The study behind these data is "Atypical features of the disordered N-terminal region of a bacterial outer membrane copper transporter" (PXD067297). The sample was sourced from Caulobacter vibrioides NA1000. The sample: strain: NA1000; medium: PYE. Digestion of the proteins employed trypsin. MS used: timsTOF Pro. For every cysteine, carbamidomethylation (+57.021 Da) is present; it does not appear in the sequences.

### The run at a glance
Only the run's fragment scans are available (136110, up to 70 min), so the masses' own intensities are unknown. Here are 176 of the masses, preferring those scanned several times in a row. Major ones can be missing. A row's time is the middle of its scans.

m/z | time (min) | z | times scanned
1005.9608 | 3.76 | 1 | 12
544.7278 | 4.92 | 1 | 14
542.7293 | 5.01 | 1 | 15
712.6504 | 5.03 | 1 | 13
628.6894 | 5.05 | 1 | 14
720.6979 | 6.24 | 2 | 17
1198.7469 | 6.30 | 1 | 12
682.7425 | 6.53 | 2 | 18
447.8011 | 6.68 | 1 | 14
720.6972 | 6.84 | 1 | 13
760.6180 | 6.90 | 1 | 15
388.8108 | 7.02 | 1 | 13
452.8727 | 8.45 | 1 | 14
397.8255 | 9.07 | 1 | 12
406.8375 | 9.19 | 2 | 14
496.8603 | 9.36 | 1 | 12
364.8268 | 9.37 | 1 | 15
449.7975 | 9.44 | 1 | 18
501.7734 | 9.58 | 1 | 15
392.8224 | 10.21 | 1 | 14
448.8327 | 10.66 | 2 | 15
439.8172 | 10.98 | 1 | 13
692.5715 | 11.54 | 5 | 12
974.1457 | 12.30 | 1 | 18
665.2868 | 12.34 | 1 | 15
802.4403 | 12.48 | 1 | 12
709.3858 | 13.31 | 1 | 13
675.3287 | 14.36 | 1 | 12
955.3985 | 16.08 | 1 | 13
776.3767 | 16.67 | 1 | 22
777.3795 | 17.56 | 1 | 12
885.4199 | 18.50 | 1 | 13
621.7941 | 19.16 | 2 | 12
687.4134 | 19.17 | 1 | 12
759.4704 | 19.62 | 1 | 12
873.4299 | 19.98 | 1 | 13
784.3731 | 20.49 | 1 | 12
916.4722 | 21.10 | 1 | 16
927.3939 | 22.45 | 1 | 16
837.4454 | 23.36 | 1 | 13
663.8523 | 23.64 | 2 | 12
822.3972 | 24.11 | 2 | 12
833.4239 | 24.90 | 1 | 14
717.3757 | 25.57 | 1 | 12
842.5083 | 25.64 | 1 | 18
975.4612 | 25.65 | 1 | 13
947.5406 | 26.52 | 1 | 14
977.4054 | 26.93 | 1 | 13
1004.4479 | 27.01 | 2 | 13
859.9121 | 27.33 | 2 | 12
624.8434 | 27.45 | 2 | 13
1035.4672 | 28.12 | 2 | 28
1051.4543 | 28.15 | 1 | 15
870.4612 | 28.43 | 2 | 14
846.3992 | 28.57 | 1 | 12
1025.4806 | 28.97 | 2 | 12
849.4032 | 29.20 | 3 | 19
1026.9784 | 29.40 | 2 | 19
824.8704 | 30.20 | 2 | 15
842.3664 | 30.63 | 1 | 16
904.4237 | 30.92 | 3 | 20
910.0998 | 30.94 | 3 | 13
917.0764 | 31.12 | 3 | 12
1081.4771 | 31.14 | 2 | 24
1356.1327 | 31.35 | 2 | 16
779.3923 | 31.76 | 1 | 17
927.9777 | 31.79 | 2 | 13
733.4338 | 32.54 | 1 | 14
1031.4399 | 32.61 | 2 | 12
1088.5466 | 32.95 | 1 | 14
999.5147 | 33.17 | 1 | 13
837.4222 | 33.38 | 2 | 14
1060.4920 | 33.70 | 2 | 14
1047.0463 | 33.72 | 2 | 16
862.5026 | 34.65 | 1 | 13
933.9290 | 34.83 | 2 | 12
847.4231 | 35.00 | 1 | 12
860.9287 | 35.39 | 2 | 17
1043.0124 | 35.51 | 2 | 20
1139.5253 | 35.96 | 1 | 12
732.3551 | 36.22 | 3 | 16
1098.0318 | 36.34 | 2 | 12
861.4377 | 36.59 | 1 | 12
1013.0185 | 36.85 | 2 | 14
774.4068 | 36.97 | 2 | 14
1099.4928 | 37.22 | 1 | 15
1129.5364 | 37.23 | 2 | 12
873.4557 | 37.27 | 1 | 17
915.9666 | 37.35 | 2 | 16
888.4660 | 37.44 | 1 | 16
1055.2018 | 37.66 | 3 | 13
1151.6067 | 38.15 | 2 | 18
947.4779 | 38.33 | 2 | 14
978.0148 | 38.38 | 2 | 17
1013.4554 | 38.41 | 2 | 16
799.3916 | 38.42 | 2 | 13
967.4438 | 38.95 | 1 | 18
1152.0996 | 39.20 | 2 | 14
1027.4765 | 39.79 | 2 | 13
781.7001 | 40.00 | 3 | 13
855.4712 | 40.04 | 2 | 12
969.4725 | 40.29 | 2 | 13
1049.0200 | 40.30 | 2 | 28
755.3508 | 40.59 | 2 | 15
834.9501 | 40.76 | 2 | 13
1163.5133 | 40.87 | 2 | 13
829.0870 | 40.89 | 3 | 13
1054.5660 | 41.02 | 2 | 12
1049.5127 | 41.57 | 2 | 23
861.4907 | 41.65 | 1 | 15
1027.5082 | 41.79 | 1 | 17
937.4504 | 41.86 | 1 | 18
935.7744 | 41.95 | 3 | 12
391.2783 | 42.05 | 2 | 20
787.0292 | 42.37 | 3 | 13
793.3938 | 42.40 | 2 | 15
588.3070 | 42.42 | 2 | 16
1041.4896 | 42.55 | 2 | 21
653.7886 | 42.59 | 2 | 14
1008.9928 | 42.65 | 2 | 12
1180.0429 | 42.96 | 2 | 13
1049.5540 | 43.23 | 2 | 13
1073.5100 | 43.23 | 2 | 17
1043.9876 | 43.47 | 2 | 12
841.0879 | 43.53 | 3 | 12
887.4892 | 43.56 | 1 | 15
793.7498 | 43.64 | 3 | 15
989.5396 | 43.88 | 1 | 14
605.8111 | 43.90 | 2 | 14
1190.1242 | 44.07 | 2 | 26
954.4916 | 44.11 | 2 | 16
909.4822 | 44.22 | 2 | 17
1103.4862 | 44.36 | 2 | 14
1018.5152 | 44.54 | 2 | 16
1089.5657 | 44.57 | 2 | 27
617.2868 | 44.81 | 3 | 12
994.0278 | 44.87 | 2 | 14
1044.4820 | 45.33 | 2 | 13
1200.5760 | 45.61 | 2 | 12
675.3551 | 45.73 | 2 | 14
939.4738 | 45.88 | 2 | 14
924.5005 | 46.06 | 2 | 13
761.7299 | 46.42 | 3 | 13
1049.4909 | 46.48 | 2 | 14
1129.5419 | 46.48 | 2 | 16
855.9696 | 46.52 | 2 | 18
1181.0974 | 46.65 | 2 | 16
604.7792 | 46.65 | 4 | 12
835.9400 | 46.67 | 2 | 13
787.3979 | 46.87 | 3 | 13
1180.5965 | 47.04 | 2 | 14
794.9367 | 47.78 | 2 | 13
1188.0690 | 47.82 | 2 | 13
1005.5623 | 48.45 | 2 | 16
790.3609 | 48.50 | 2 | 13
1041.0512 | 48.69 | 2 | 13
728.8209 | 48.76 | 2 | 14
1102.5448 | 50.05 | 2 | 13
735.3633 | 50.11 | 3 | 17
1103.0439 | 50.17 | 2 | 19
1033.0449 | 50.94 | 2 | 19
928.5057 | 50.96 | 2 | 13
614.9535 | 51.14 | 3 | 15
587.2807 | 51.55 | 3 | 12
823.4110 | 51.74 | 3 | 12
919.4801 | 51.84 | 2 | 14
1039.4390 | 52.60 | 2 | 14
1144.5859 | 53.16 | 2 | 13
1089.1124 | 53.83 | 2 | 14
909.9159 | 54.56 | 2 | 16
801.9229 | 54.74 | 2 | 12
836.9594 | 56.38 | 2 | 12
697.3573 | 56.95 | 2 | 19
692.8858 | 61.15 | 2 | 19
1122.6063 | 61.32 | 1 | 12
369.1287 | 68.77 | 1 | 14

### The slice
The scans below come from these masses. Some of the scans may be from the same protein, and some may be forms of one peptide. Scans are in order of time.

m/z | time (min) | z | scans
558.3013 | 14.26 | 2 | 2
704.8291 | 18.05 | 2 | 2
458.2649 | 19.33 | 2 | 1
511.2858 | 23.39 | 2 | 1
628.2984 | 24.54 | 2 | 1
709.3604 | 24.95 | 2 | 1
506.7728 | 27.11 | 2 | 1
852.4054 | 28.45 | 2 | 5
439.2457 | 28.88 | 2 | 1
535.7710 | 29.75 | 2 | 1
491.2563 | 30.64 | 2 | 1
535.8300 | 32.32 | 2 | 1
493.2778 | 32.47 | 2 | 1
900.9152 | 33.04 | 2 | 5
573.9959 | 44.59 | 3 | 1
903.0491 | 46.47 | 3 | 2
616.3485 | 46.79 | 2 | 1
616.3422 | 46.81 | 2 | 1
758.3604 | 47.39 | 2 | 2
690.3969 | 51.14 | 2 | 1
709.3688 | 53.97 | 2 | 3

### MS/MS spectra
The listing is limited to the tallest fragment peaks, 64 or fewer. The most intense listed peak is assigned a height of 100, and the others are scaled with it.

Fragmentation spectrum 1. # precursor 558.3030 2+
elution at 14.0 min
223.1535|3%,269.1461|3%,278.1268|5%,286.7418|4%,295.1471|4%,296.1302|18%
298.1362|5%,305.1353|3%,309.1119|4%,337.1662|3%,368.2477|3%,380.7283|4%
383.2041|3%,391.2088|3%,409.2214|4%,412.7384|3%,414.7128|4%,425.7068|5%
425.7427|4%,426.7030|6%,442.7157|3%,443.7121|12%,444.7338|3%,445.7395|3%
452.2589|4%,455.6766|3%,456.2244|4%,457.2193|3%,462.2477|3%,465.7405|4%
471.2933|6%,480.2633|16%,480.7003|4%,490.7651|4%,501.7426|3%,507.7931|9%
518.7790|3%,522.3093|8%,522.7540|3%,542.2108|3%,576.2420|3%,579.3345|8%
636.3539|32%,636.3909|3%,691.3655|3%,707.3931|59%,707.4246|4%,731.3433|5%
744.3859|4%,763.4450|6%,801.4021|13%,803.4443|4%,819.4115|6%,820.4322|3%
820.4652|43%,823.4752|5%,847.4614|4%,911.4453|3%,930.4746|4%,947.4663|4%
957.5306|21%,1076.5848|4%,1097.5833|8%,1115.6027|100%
Leading candidate: TGHLAGGHPIR
Confidence in the match: 99%
From: Zinc metalloprotease (CCNA_01955, A0A0H3C7U4)
Marked peaks: 522.3093 y4 | 579.3345 y5 | 636.3539 y6 | 707.3931 y7 | 820.4652 y8 | 957.5306 y9 | 507.7931 y10 2+ | 296.1302 b3 | 409.2214 b4 | 480.2633 b5 | 269.1461 b6 2+ | 414.7128 b9 2+ | 803.4443 y8-NH3 | 278.1268 b3-H2O | 391.2088 b4-H2O | 462.2477 b5-H2O | 452.2589 a5 | 1115.6027 precursor

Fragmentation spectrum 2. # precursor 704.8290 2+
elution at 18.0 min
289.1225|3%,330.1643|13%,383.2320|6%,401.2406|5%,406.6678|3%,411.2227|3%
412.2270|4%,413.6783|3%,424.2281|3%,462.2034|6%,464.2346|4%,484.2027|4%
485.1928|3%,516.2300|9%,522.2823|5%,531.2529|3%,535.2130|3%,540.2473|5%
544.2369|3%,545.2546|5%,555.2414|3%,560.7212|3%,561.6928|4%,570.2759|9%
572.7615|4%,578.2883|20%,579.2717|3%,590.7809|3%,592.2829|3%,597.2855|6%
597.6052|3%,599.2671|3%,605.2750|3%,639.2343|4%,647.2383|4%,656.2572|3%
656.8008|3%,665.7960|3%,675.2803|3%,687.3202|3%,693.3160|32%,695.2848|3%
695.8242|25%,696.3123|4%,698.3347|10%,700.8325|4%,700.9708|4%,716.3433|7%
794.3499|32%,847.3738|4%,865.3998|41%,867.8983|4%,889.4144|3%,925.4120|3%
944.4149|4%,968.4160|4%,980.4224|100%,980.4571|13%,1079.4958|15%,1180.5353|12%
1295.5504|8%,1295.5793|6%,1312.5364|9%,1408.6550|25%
Leading candidate: LDTVDATDGGTTSR
Confidence in the match: 99%
From: TonB-dependent receptor (CCNA_01203, A0A0H3C6R8)
Marked peaks: 578.2883 y6 | 693.3160 y7 | 794.3499 y8 | 865.3998 y9 | 980.4224 y10 | 1079.4958 y11 | 540.2473 y11 2+ | 1180.5353 y12 | 590.7809 y12 2+ | 1295.5793 y13 | 330.1643 b3 | 716.3433 b7 | 847.3738 y9-H2O | 531.2529 y11-H2O 2+ | 411.2227 b4-H2O | 597.2855 b6-H2O | 698.3347 b7-H2O | 695.8242 precursor-H2O 2+ | 696.3123 precursor-NH3 2+ | 1408.6550 precursor

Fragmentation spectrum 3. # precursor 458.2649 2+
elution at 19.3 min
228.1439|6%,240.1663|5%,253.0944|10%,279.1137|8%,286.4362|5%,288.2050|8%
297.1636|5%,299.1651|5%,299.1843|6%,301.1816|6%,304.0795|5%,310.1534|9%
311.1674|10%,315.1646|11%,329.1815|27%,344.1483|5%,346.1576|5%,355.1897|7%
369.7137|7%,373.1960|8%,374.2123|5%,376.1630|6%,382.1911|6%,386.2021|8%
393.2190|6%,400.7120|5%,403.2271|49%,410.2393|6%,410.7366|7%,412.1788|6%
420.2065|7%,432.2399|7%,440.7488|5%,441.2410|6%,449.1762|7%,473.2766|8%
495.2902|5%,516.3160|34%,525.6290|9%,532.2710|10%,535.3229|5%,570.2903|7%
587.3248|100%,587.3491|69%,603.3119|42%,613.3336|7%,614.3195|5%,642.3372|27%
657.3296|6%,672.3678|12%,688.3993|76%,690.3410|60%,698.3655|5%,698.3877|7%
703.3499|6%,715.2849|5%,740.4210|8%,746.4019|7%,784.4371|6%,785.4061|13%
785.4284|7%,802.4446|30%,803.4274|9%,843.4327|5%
Leading candidate: LNTAIANAK
Confidence in the match: 99%
From: methylmalonate-semialdehyde dehydrogenase (CoA acylating) (iolA, A0A0H3C960)
Marked peaks: 403.2271 y4 | 516.3160 y5 | 587.3491 y6 | 688.3993 y7 | 802.4446 y8 | 329.1815 b3 | 698.3877 b7 | 315.1646 y3-NH3 | 386.2021 y4-NH3 | 784.4371 y8-H2O | 785.4061 y8-NH3 | 393.2190 y8-NH3 2+ | 311.1674 b3-H2O | 495.2902 b5-H2O | 301.1816 a3

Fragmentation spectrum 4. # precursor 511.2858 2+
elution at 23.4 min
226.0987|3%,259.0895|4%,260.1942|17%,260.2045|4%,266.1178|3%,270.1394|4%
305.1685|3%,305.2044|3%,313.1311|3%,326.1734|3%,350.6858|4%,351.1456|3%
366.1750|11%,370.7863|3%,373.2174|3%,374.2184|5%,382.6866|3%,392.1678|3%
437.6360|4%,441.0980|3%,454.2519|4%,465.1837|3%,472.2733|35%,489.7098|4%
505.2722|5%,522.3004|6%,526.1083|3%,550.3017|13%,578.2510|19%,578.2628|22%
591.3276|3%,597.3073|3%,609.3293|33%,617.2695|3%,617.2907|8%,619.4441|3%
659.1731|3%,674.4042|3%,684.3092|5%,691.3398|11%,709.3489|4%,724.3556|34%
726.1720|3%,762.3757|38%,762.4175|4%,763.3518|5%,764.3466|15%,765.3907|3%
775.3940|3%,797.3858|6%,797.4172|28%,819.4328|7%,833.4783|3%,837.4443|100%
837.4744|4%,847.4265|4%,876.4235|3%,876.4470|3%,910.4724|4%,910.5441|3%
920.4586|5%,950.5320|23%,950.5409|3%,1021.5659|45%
Leading candidate: AILDHPDIK
Confidence in the match: 99%
From: methylmalonate-semialdehyde dehydrogenase (CoA acylating) (iolA, A0A0H3C960)
Marked peaks: 260.1942 y2 | 472.2733 y4 | 609.3293 y5 | 305.1685 y5 2+ | 724.3556 y6 | 837.4443 y7 | 950.5320 y8 | 550.3017 b5 | 762.3757 b7 | 591.3276 y5-H2O | 819.4328 y7-H2O | 522.3004 a5 | 1021.5659 precursor | 366.1750 LDH internal

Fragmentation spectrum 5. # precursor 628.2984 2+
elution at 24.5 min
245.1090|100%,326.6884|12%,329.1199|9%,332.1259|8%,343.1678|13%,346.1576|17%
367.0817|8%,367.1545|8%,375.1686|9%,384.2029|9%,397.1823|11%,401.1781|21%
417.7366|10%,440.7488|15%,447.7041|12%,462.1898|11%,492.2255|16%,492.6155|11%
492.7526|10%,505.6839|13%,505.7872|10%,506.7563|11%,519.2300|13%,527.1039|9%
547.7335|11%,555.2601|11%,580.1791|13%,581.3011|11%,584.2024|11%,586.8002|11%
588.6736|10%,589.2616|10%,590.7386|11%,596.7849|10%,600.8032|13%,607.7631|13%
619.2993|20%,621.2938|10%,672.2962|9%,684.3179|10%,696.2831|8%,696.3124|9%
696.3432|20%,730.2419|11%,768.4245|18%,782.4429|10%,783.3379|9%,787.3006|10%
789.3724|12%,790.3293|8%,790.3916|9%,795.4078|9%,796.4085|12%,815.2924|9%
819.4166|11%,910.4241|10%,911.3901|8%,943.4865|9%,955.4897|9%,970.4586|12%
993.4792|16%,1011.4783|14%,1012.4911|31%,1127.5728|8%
Leading candidate: LPHYNAVDTPE
Confidence in the match: 65%
Lower-ranked matches: other [35%]
From: Zinc metalloprotease (CCNA_01955, A0A0H3C7U4), if the peptide is right
Marked peaks: 245.1090 y2 | 346.1576 y3 | 696.3432 b6 | 795.4078 b7 | 910.4241 b8 | 1011.4783 b9 | 993.4792 b9-H2O | 619.2993 precursor-H2O 2+

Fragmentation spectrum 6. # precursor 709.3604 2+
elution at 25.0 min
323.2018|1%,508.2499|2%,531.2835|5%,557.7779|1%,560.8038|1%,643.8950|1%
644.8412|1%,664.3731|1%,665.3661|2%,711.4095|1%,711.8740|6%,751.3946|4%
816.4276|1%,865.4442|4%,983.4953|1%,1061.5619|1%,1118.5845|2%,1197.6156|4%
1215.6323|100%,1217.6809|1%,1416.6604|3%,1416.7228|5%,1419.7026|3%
Leading candidate: MAPGPVNSPYVASK
Confidence in the match: 90%
From: D-xylose 1-dehydrogenase (CCNA_03279, A0A0H3CBY5)
Marked peaks: 664.3731 y6 | 751.3946 y7 | 865.4442 y8 | 1061.5619 y10 | 531.2835 y10 2+ | 1118.5845 y11 | 1215.6323 y12 | 1197.6156 y12-H2O

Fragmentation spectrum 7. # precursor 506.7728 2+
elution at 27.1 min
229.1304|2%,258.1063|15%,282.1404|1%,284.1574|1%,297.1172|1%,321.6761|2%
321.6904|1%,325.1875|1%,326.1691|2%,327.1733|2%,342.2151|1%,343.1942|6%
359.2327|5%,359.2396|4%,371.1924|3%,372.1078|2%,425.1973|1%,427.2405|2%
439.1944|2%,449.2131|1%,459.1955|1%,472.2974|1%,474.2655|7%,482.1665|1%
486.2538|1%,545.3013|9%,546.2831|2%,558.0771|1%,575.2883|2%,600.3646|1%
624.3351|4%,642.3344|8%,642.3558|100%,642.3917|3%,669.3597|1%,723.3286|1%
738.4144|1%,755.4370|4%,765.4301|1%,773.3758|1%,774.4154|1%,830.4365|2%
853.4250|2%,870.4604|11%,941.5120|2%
Leading candidate: AADLPADLAR
Confidence in the match: 99%
From: Conserved hypothetical cytosolic protein (CCNA_02249, A0A0H3C9C8)
Marked peaks: 359.2396 y3 | 474.2655 y4 | 545.3013 y5 | 642.3558 y6 | 321.6761 y6 2+ | 755.4370 y7 | 870.4604 y8 | 941.5120 y9 | 258.1063 b3 | 371.1924 b4 | 229.1304 y2-NH3 | 342.2151 y3-NH3 | 624.3351 y6-H2O | 738.4144 y7-NH3 | 853.4250 y8-NH3 | 343.1942 a4 | 326.1691 DLP internal

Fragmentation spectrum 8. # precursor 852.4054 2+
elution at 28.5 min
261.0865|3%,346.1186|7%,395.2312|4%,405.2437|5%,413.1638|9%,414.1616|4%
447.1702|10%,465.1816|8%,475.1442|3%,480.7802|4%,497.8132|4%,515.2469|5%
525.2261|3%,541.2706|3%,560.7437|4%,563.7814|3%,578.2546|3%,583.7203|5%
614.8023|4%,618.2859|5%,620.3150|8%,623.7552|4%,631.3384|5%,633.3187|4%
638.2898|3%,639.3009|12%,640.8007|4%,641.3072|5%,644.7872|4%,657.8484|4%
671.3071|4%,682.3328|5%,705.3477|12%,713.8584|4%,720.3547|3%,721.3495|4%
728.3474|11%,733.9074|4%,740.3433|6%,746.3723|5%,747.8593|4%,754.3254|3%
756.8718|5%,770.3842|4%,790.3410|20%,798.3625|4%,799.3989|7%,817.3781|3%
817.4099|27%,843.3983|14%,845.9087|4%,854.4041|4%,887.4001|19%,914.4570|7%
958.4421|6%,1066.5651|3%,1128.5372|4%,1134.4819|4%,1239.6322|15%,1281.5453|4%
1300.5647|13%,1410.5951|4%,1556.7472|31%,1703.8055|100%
Leading candidate: YLKPEDAPPDLTDTE
Confidence in the match: 99%
From: Conserved hypothetical cytosolic protein (CCNA_02249, A0A0H3C9C8)
Marked peaks: 465.1816 y4 | 790.3410 y7 | 887.4001 y8 | 958.4421 y9 | 405.2437 b3 | 631.3384 b5 | 746.3723 b6 | 817.4099 b7 | 914.4570 b8 | 563.7814 b10 2+ | 1239.6322 b11 | 620.3150 b11 2+ | 728.3474 b13 2+ | 1556.7472 b14 | 346.1186 y3-H2O | 447.1702 y4-H2O | 1281.5453 y12-H2O | 799.3989 b7-H2O | 843.3983 precursor-H2O 2+ | 1703.8055 precursor | 413.1638 PEDA internal | 639.3009 PPDLTD internal

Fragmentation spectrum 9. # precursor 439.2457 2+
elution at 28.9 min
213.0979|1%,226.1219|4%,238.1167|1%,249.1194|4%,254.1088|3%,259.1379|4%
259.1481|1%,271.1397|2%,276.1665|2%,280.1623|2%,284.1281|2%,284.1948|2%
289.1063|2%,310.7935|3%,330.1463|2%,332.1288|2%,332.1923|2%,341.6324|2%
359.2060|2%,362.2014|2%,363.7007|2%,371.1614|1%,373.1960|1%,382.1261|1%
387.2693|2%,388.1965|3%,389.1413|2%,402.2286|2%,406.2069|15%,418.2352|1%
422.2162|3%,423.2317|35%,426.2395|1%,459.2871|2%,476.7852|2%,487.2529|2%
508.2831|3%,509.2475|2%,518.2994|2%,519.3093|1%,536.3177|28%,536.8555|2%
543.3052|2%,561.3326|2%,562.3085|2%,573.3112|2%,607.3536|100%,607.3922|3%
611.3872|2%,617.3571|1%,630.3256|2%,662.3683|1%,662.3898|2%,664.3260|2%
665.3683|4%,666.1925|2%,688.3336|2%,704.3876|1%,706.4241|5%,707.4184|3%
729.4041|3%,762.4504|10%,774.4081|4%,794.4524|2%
Leading candidate: NGVAIFTR
Confidence in the match: 99%
From: methylmalonate-semialdehyde dehydrogenase (CoA acylating) (iolA, A0A0H3C960)
Marked peaks: 276.1665 y2 | 423.2317 y3 | 536.3177 y4 | 607.3536 y5 | 706.4241 y6 | 271.1397 b3 | 259.1379 y2-NH3 | 406.2069 y3-NH3 | 284.1948 VAI internal

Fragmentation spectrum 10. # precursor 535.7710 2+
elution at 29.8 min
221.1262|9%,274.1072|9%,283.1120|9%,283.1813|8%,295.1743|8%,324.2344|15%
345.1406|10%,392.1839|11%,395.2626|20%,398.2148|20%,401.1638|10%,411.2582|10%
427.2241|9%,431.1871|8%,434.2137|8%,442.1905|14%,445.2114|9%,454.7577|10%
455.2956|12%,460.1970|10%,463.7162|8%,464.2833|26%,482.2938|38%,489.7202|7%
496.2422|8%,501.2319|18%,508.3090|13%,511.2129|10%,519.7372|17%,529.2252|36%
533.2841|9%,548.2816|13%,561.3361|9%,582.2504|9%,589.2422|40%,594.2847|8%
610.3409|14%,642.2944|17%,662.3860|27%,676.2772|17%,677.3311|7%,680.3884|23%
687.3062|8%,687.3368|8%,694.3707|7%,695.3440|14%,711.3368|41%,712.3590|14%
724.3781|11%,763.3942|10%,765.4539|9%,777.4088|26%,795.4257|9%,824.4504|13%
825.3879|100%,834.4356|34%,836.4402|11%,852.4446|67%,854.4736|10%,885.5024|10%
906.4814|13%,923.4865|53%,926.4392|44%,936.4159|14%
Leading candidate: APLLSPTDGAE
Confidence in the match: 90%
Lower-ranked matches: PALLSPTDGAE [5%]
These differ by one swap of neighbours.
From: TonB-dependent receptor (CCNA_01203, A0A0H3C6R8)
Marked peaks, assuming the first: 589.2422 y6 | 676.2772 y7 | 395.2626 b4 | 482.2938 b5 | 680.3884 b7 | 795.4257 b8 | 852.4446 b9 | 923.4865 b10 | 464.2833 b5-H2O | 561.3361 b6-H2O | 662.3860 b7-H2O | 777.4088 b8-H2O | 834.4356 b9-H2O | 824.4504 a9 | 345.1406 TDGA internal | 401.1638 SPTD internal | 411.2582 PLLS internal | 442.1905 PTDGA internal | 508.3090 PLLSP internal

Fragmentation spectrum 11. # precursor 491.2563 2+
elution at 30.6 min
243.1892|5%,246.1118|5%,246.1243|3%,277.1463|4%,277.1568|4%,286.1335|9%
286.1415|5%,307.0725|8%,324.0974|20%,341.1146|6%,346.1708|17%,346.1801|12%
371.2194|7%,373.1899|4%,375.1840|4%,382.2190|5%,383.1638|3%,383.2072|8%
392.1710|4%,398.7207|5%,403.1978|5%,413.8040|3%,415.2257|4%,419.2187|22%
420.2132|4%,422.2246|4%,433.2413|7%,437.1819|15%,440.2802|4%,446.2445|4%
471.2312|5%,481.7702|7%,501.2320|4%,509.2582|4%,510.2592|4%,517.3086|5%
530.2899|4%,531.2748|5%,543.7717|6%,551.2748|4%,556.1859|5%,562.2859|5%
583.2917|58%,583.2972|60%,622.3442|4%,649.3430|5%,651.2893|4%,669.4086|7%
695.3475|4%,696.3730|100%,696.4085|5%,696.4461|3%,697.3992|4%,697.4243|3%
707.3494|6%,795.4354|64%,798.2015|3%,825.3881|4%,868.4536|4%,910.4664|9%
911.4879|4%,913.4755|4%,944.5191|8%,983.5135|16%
Leading candidate: ADVLYCLK
Confidence in the match: 98%
From: dTTP/UTP pyrophosphatase (CCNA_02427, A0A0H3CAF3)
Marked peaks: 583.2917 y4 | 696.3730 y5 | 795.4354 y6 | 910.4664 y7 | 286.1415 b3 | 562.2859 b5 | 403.1978 y3-NH3 | 437.1819 LYC internal

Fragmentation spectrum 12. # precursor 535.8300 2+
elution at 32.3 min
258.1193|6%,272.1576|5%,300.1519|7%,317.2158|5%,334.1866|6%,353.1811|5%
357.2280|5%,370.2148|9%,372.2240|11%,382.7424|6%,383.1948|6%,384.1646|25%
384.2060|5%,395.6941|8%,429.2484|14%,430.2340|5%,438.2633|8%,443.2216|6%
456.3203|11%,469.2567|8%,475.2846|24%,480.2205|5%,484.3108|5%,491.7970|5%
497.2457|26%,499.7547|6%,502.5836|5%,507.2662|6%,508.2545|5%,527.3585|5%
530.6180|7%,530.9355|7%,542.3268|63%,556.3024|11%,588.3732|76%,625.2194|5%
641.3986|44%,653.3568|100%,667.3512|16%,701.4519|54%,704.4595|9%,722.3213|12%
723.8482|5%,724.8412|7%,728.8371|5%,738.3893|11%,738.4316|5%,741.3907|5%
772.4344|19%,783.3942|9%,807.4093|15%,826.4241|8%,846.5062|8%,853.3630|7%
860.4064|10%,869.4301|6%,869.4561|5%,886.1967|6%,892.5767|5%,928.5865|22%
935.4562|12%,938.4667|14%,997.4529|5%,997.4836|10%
Leading candidate: AANIILTGVAK
Confidence in the match: 99%
From: D-xylose 1-dehydrogenase (CCNA_03279, A0A0H3CBY5)
Marked peaks: 317.2158 y3 | 475.2846 y5 | 588.3732 y6 | 701.4519 y7 | 928.5865 y9 | 370.2148 b4 | 491.7970 y10-NH3 2+ | 353.1811 b4-NH3 | 272.1576 LTG internal

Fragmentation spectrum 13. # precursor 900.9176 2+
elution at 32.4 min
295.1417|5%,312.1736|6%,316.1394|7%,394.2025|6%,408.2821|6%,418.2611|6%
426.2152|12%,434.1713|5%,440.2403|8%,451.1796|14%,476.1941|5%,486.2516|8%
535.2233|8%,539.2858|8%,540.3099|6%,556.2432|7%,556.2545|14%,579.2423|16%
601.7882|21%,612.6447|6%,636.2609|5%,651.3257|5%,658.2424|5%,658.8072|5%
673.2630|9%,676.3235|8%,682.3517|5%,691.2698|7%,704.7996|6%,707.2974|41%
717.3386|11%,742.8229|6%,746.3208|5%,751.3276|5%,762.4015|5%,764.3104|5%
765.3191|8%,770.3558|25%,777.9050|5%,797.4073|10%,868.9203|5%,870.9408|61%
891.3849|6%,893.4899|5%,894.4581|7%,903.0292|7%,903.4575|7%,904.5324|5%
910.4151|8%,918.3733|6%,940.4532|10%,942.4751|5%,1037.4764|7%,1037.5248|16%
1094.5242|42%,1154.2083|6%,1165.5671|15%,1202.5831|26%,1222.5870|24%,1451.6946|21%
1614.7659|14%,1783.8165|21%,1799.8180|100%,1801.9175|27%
Leading candidate: GEYTQGAGPGIDVYSMR
Confidence in the match: 99%
From: methylmalonate-semialdehyde dehydrogenase (CoA acylating) (iolA, A0A0H3C960)
Marked peaks: 556.2545 y4 | 770.3558 y6 | 940.4532 y8 | 1037.5248 y9 | 1094.5242 y10 | 1165.5671 y11 | 1222.5870 y12 | 1451.6946 y14 | 1614.7659 y15 | 451.1796 b4 | 579.2423 b5 | 636.2609 b6 | 707.2974 b7 | 764.3104 b8 | 717.3386 y14-H2O 2+ | 746.3208 b8-H2O

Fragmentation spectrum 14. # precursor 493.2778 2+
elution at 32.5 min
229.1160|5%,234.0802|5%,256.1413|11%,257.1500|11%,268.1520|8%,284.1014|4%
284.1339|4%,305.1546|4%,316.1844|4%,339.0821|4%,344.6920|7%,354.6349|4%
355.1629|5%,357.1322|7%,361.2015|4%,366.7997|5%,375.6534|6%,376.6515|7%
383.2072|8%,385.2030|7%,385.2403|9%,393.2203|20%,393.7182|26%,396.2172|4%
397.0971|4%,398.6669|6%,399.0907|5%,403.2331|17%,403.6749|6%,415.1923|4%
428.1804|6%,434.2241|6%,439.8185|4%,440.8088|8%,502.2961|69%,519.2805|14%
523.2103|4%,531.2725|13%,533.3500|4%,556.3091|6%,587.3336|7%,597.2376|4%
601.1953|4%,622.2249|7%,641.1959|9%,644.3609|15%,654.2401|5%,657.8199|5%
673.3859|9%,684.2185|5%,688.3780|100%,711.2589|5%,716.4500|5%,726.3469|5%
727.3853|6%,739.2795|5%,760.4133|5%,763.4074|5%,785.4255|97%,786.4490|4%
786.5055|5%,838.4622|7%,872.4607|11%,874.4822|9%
Leading candidate: LSPWVVER
Confidence in the match: 99%
From: 2-oxo-4-hydroxy-4-carboxy-5-ureidoimidazoline decarboxylase (CCNA_02689, A0A0H3CCU1)
Marked peaks: 403.2331 y3 | 502.2961 y4 | 688.3780 y5 | 344.6920 y5 2+ | 785.4255 y6 | 393.2203 y6 2+ | 872.4607 y7 | 229.1160 VE internal | 383.2072 PWV internal

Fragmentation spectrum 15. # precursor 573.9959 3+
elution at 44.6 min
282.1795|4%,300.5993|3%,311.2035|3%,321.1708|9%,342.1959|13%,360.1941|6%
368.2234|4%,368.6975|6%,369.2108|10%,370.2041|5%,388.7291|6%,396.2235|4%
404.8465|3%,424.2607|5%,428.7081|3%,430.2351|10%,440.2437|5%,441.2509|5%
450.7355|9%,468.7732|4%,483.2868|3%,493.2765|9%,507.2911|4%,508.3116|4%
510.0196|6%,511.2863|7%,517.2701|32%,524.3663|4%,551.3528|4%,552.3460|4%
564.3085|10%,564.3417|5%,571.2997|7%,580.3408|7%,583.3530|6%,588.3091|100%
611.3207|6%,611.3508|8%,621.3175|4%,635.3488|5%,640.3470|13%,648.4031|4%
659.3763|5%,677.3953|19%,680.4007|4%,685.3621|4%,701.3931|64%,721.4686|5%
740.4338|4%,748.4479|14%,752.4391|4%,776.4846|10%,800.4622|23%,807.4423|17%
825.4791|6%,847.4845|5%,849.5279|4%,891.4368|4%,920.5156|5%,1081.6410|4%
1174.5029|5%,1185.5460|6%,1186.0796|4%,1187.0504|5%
Leading candidate: TAAPVAAGPALVLASASPR
Confidence in the match: 99%
From: dTTP/UTP pyrophosphatase (CCNA_02427, A0A0H3CAF3)
Marked peaks: 430.2351 y4 | 517.2701 y5 | 588.3091 y6 | 701.3931 y7 | 800.4622 y8 | 1081.6410 y11 | 440.2437 b5 | 511.2863 b6 | 807.4423 b10 | 920.5156 b11 | 342.1959 y7-H2O 2+ | 493.2765 b6-H2O | 564.3085 b7-H2O | 282.1795 PAL internal | 396.2235 PVAAG internal

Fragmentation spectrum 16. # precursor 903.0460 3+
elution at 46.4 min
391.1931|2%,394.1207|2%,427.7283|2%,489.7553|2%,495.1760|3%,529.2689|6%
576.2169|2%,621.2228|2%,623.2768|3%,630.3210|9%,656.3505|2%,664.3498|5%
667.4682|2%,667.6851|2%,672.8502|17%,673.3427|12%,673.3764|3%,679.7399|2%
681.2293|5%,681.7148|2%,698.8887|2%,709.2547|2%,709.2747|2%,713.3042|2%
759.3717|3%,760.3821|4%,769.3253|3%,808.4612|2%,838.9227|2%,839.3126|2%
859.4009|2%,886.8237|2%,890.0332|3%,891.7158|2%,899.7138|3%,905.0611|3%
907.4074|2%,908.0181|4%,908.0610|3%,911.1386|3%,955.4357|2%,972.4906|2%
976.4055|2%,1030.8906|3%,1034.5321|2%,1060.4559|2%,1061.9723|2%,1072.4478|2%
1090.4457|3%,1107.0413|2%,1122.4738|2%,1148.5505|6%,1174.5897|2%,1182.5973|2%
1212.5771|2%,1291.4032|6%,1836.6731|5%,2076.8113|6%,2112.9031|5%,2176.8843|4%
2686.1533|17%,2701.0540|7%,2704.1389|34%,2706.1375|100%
Leading candidate: no peptide assigned

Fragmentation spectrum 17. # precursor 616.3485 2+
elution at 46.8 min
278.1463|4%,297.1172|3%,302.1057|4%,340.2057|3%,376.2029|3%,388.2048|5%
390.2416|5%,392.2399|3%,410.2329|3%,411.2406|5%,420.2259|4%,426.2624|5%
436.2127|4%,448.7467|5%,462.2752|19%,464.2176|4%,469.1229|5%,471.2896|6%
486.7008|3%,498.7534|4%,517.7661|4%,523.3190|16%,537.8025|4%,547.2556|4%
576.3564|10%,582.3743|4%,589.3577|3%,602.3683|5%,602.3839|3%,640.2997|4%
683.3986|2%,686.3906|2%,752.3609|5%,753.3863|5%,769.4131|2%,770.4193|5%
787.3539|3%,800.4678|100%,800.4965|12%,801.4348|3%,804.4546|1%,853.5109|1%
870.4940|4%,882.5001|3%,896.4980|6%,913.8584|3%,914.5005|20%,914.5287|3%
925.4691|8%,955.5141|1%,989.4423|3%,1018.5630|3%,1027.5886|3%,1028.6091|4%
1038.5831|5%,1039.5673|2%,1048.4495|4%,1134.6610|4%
Leading candidate: GFLNPQIALMK
Confidence in the match: 75%
Lower-ranked matches: other [25%]
From: Zinc metalloprotease (CCNA_01955, A0A0H3C7U4), if the peptide is right
Marked peaks: 462.2752 y4 | 800.4678 y7 | 914.5005 y8 | 1027.5886 y9 | 770.4193 b7 | 686.3906 y6-NH3 | 640.2997 b6-NH3 | 753.3863 b7-NH3 | 523.3190 PQIAL internal

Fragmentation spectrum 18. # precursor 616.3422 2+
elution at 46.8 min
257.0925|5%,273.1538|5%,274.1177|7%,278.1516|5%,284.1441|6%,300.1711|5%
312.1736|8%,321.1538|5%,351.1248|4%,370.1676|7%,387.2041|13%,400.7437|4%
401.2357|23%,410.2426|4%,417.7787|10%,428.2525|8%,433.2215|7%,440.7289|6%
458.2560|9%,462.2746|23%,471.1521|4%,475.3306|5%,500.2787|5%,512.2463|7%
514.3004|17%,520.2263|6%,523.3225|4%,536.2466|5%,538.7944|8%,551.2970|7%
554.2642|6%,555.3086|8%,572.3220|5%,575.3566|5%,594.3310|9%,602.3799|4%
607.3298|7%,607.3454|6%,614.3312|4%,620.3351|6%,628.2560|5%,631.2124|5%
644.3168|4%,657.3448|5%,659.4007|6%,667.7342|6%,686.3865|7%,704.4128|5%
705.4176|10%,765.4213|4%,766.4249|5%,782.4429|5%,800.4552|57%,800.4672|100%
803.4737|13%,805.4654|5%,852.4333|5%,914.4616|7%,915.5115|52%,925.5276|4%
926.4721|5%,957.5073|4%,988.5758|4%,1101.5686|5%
Leading candidate: GFLNPQIALMK
Confidence in the match: 98%
From: Zinc metalloprotease (CCNA_01955, A0A0H3C7U4)
Marked peaks: 278.1516 y2 | 462.2746 y4 | 575.3566 y5 | 800.4672 y7 | 400.7437 y7 2+ | 514.3004 y9 2+ | 657.3448 b6 | 686.3865 y6-NH3 | 300.1711 b3-H2O | 512.2463 b5-NH3 | 607.3454 precursor-H2O 2+ | 523.3225 PQIAL internal

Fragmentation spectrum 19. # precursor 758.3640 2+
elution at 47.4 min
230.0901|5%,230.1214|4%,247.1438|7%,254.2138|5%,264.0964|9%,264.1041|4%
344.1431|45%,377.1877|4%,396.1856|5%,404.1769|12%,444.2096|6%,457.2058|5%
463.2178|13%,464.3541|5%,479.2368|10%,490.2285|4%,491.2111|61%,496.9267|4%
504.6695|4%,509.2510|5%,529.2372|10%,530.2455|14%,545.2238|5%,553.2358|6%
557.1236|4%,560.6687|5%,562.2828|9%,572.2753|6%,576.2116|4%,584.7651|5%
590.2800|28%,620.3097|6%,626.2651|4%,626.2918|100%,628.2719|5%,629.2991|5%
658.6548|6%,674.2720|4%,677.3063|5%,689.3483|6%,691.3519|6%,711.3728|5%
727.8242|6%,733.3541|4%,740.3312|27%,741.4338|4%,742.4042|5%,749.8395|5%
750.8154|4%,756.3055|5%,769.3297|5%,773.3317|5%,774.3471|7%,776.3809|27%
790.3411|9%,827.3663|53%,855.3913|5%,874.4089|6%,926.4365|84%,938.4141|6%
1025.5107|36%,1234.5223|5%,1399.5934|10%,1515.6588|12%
Leading candidate: DLDFVVSNPPFHE
Confidence in the match: 99%
From: 16S rRNA m(2)G 1207 methyltransferase RsmC (CCNA_01914, A0A0H3C929)
Marked peaks: 529.2372 y4 | 626.2918 y5 | 740.3312 y6 | 827.3663 y7 | 926.4365 y8 | 1025.5107 y9 | 344.1431 b3 | 491.2111 b4 | 590.2800 b5 | 689.3483 b6 | 776.3809 b7 | 572.2753 b5-H2O | 463.2178 a4 | 562.2828 a5 | 749.8395 precursor-NH3 2+ | 247.1438 FV internal | 396.1856 SNPP internal | 479.2368 PPFH internal

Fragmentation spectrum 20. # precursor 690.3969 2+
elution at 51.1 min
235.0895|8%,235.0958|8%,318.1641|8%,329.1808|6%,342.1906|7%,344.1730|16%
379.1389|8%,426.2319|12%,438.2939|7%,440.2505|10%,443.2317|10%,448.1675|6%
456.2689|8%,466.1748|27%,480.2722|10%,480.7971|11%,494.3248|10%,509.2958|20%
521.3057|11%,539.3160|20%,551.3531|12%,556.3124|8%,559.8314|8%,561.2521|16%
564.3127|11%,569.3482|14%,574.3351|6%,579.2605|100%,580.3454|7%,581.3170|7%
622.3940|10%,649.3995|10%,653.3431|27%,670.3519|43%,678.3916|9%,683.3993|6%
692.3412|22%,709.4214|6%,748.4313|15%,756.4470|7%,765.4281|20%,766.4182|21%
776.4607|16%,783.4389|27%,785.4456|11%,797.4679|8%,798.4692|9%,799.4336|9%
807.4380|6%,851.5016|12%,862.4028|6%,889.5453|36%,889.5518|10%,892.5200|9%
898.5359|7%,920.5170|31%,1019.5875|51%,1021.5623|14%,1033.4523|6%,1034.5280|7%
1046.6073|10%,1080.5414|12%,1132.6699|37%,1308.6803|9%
Relative to scan 15, this peptide measures about 340.19 Da lighter. The peaks in common include that scan's b5, b10 and b11.
Leading candidate: TAAPVAAGPALVLASA
Confidence in the match: 90%
From: dTTP/UTP pyrophosphatase (CCNA_02427, A0A0H3CAF3)
Marked peaks: 798.4692 y9 | 440.2505 b5 | 807.4380 b10 | 920.5170 b11 | 1019.5875 b12 | 1132.6699 b13 | 851.5016 y10-H2O | 564.3127 b7-H2O | 892.5200 a11

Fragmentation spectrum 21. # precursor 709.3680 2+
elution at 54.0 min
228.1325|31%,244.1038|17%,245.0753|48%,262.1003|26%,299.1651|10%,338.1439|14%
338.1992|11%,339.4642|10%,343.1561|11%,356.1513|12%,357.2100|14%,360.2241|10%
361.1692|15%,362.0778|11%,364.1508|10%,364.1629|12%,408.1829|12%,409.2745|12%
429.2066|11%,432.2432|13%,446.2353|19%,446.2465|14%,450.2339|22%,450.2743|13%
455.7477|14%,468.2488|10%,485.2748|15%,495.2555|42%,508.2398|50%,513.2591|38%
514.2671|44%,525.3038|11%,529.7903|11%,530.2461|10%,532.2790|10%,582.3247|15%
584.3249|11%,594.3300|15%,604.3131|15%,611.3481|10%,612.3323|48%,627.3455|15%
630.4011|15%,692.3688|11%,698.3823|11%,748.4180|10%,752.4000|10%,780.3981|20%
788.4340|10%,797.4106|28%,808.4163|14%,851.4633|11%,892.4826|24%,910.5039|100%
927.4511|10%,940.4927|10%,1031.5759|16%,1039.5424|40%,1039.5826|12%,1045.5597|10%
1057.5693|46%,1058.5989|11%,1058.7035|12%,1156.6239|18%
Leading candidate: SGPTGLVNALFVQD
Confidence in the match: 99%
From: TonB-dependent receptor (CCNA_01203, A0A0H3C6R8)
Marked peaks: 262.1003 y2 | 361.1692 y3 | 508.2398 y4 | 692.3688 y6 | 343.1561 b4 | 513.2591 b6 | 612.3323 b7 | 797.4106 b9 | 910.5039 b10 | 1057.5693 b11 | 1156.6239 b12 | 245.0753 y2-NH3 | 495.2555 b6-H2O | 594.3300 b7-H2O | 780.3981 b9-NH3 | 892.4826 b10-H2O | 1039.5424 b11-H2O | 228.1325 VQ internal | 360.2241 LFV internal | 446.2353 NALF internal | 582.3247 PTGLVN internal

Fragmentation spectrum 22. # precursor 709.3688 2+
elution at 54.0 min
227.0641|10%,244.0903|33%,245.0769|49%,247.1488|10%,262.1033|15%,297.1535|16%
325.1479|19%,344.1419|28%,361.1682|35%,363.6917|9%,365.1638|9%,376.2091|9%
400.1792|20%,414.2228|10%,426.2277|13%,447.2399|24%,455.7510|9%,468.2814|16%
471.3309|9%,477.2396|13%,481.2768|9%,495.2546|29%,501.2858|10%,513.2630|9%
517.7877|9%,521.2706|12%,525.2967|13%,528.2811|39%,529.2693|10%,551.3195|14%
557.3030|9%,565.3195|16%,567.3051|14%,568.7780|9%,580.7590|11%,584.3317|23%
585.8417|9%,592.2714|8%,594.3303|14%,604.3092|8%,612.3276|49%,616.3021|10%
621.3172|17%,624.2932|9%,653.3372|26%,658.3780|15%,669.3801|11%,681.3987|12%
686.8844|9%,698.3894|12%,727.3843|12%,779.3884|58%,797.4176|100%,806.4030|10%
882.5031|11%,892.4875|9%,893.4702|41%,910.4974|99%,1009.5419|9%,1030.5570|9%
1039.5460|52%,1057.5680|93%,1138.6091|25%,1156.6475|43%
Same precursor as scan 21 and at about the same time. Shared peaks include that scan's b6, b7, b9, b10, b11, b12, y2 and y3.
Leading candidate: SGPTGLVNALFVQD
Confidence in the match: 99%
From: TonB-dependent receptor (CCNA_01203, A0A0H3C6R8)
Marked peaks: 262.1033 y2 | 361.1682 y3 | 621.3172 y5 | 806.4030 y7 | 400.1792 b5 | 513.2630 b6 | 612.3276 b7 | 797.4176 b9 | 910.4974 b10 | 1057.5680 b11 | 1156.6475 b12 | 244.0903 y2-H2O | 245.0769 y2-NH3 | 344.1419 y3-NH3 | 604.3092 y5-NH3 | 325.1479 b4-H2O | 495.2546 b6-H2O | 594.3303 b7-H2O | 892.4875 b10-H2O | 893.4702 b10-NH3 | 1039.5460 b11-H2O | 1138.6091 b12-H2O | 882.5031 a10 | 468.2814 PTGLV internal

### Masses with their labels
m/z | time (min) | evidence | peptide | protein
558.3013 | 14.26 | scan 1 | TGHLAGGHPIR | Zinc metalloprotease (A0A0H3C7U4)
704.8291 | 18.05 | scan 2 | LDTVDATDGGTTSR | TonB-dependent receptor (A0A0H3C6R8)
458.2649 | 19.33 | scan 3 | LNTAIANAK | iolA
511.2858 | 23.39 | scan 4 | AILDHPDIK | iolA
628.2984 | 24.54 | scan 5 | LPHYNAVDTPE (uncertain) | Zinc metalloprotease (A0A0H3C7U4), if the peptide is right
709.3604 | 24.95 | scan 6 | MAPGPVNSPYVASK | D-xylose 1-dehydrogenase (A0A0H3CBY5)
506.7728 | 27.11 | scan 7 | AADLPADLAR | Conserved hypothetical cytosolic protein (A0A0H3C9C8)
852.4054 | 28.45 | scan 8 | YLKPEDAPPDLTDTE | Conserved hypothetical cytosolic protein (A0A0H3C9C8)
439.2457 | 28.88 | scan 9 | NGVAIFTR | iolA
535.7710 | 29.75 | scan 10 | APLLSPTDGAE | TonB-dependent receptor (A0A0H3C6R8)
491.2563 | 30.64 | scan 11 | ADVLYCLK | dTTP/UTP pyrophosphatase (A0A0H3CAF3)
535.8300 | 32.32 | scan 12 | AANIILTGVAK | D-xylose 1-dehydrogenase (A0A0H3CBY5)
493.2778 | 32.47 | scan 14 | LSPWVVER | 2-oxo-4-hydroxy-4-carboxy-5-ureidoimidazoline decarboxylase (A0A0H3CCU1)
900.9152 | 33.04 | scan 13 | GEYTQGAGPGIDVYSMR | iolA
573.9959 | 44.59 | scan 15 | TAAPVAAGPALVLASASPR | dTTP/UTP pyrophosphatase (A0A0H3CAF3)
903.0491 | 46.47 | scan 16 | unknown | -
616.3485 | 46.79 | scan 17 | GFLNPQIALMK (uncertain) | Zinc metalloprotease (A0A0H3C7U4), if the peptide is right
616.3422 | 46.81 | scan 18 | GFLNPQIALMK | Zinc metalloprotease (A0A0H3C7U4)
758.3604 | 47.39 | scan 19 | DLDFVVSNPPFHE | 16S rRNA m(2)G 1207 methyltransferase RsmC (A0A0H3C929)
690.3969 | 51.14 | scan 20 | TAAPVAAGPALVLASA | dTTP/UTP pyrophosphatase (A0A0H3CAF3)
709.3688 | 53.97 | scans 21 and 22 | SGPTGLVNALFVQD | TonB-dependent receptor (A0A0H3C6R8)

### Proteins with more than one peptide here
- Scans 1 and 18: 2 peptides of Zinc metalloprotease (CCNA_01955, A0A0H3C7U4). These scans cover residues 113-123 and 264-274 of its 473 residues. Scans 5 and 17 may belong here too.
- Scans 2, 10, 21 and 22: 3 peptides of TonB-dependent receptor (CCNA_01203, A0A0H3C6R8). These scans cover residues 250-263, 461-471 and 589-602 of its 660 residues.
- Scans 3, 4, 9 and 13: 4 peptides of methylmalonate-semialdehyde dehydrogenase (CoA acylating) (iolA, A0A0H3C960). These scans cover residues 44-52, 122-138, 212-220 and 412-419 of its 500 residues.
- Scans 6 and 12: 2 peptides of D-xylose 1-dehydrogenase (CCNA_03279, A0A0H3CBY5). These scans cover residues 148-161 and 222-232 of its 278 residues.
- Scans 7 and 8: 2 peptides of Conserved hypothetical cytosolic protein (CCNA_02249, A0A0H3C9C8). These scans cover residues 100-124 of its 132 residues.
- Scans 11, 15 and 20: 3 peptides of dTTP/UTP pyrophosphatase (CCNA_02427, A0A0H3CAF3). These scans cover residues 5-23 and 98-105 of its 201 residues.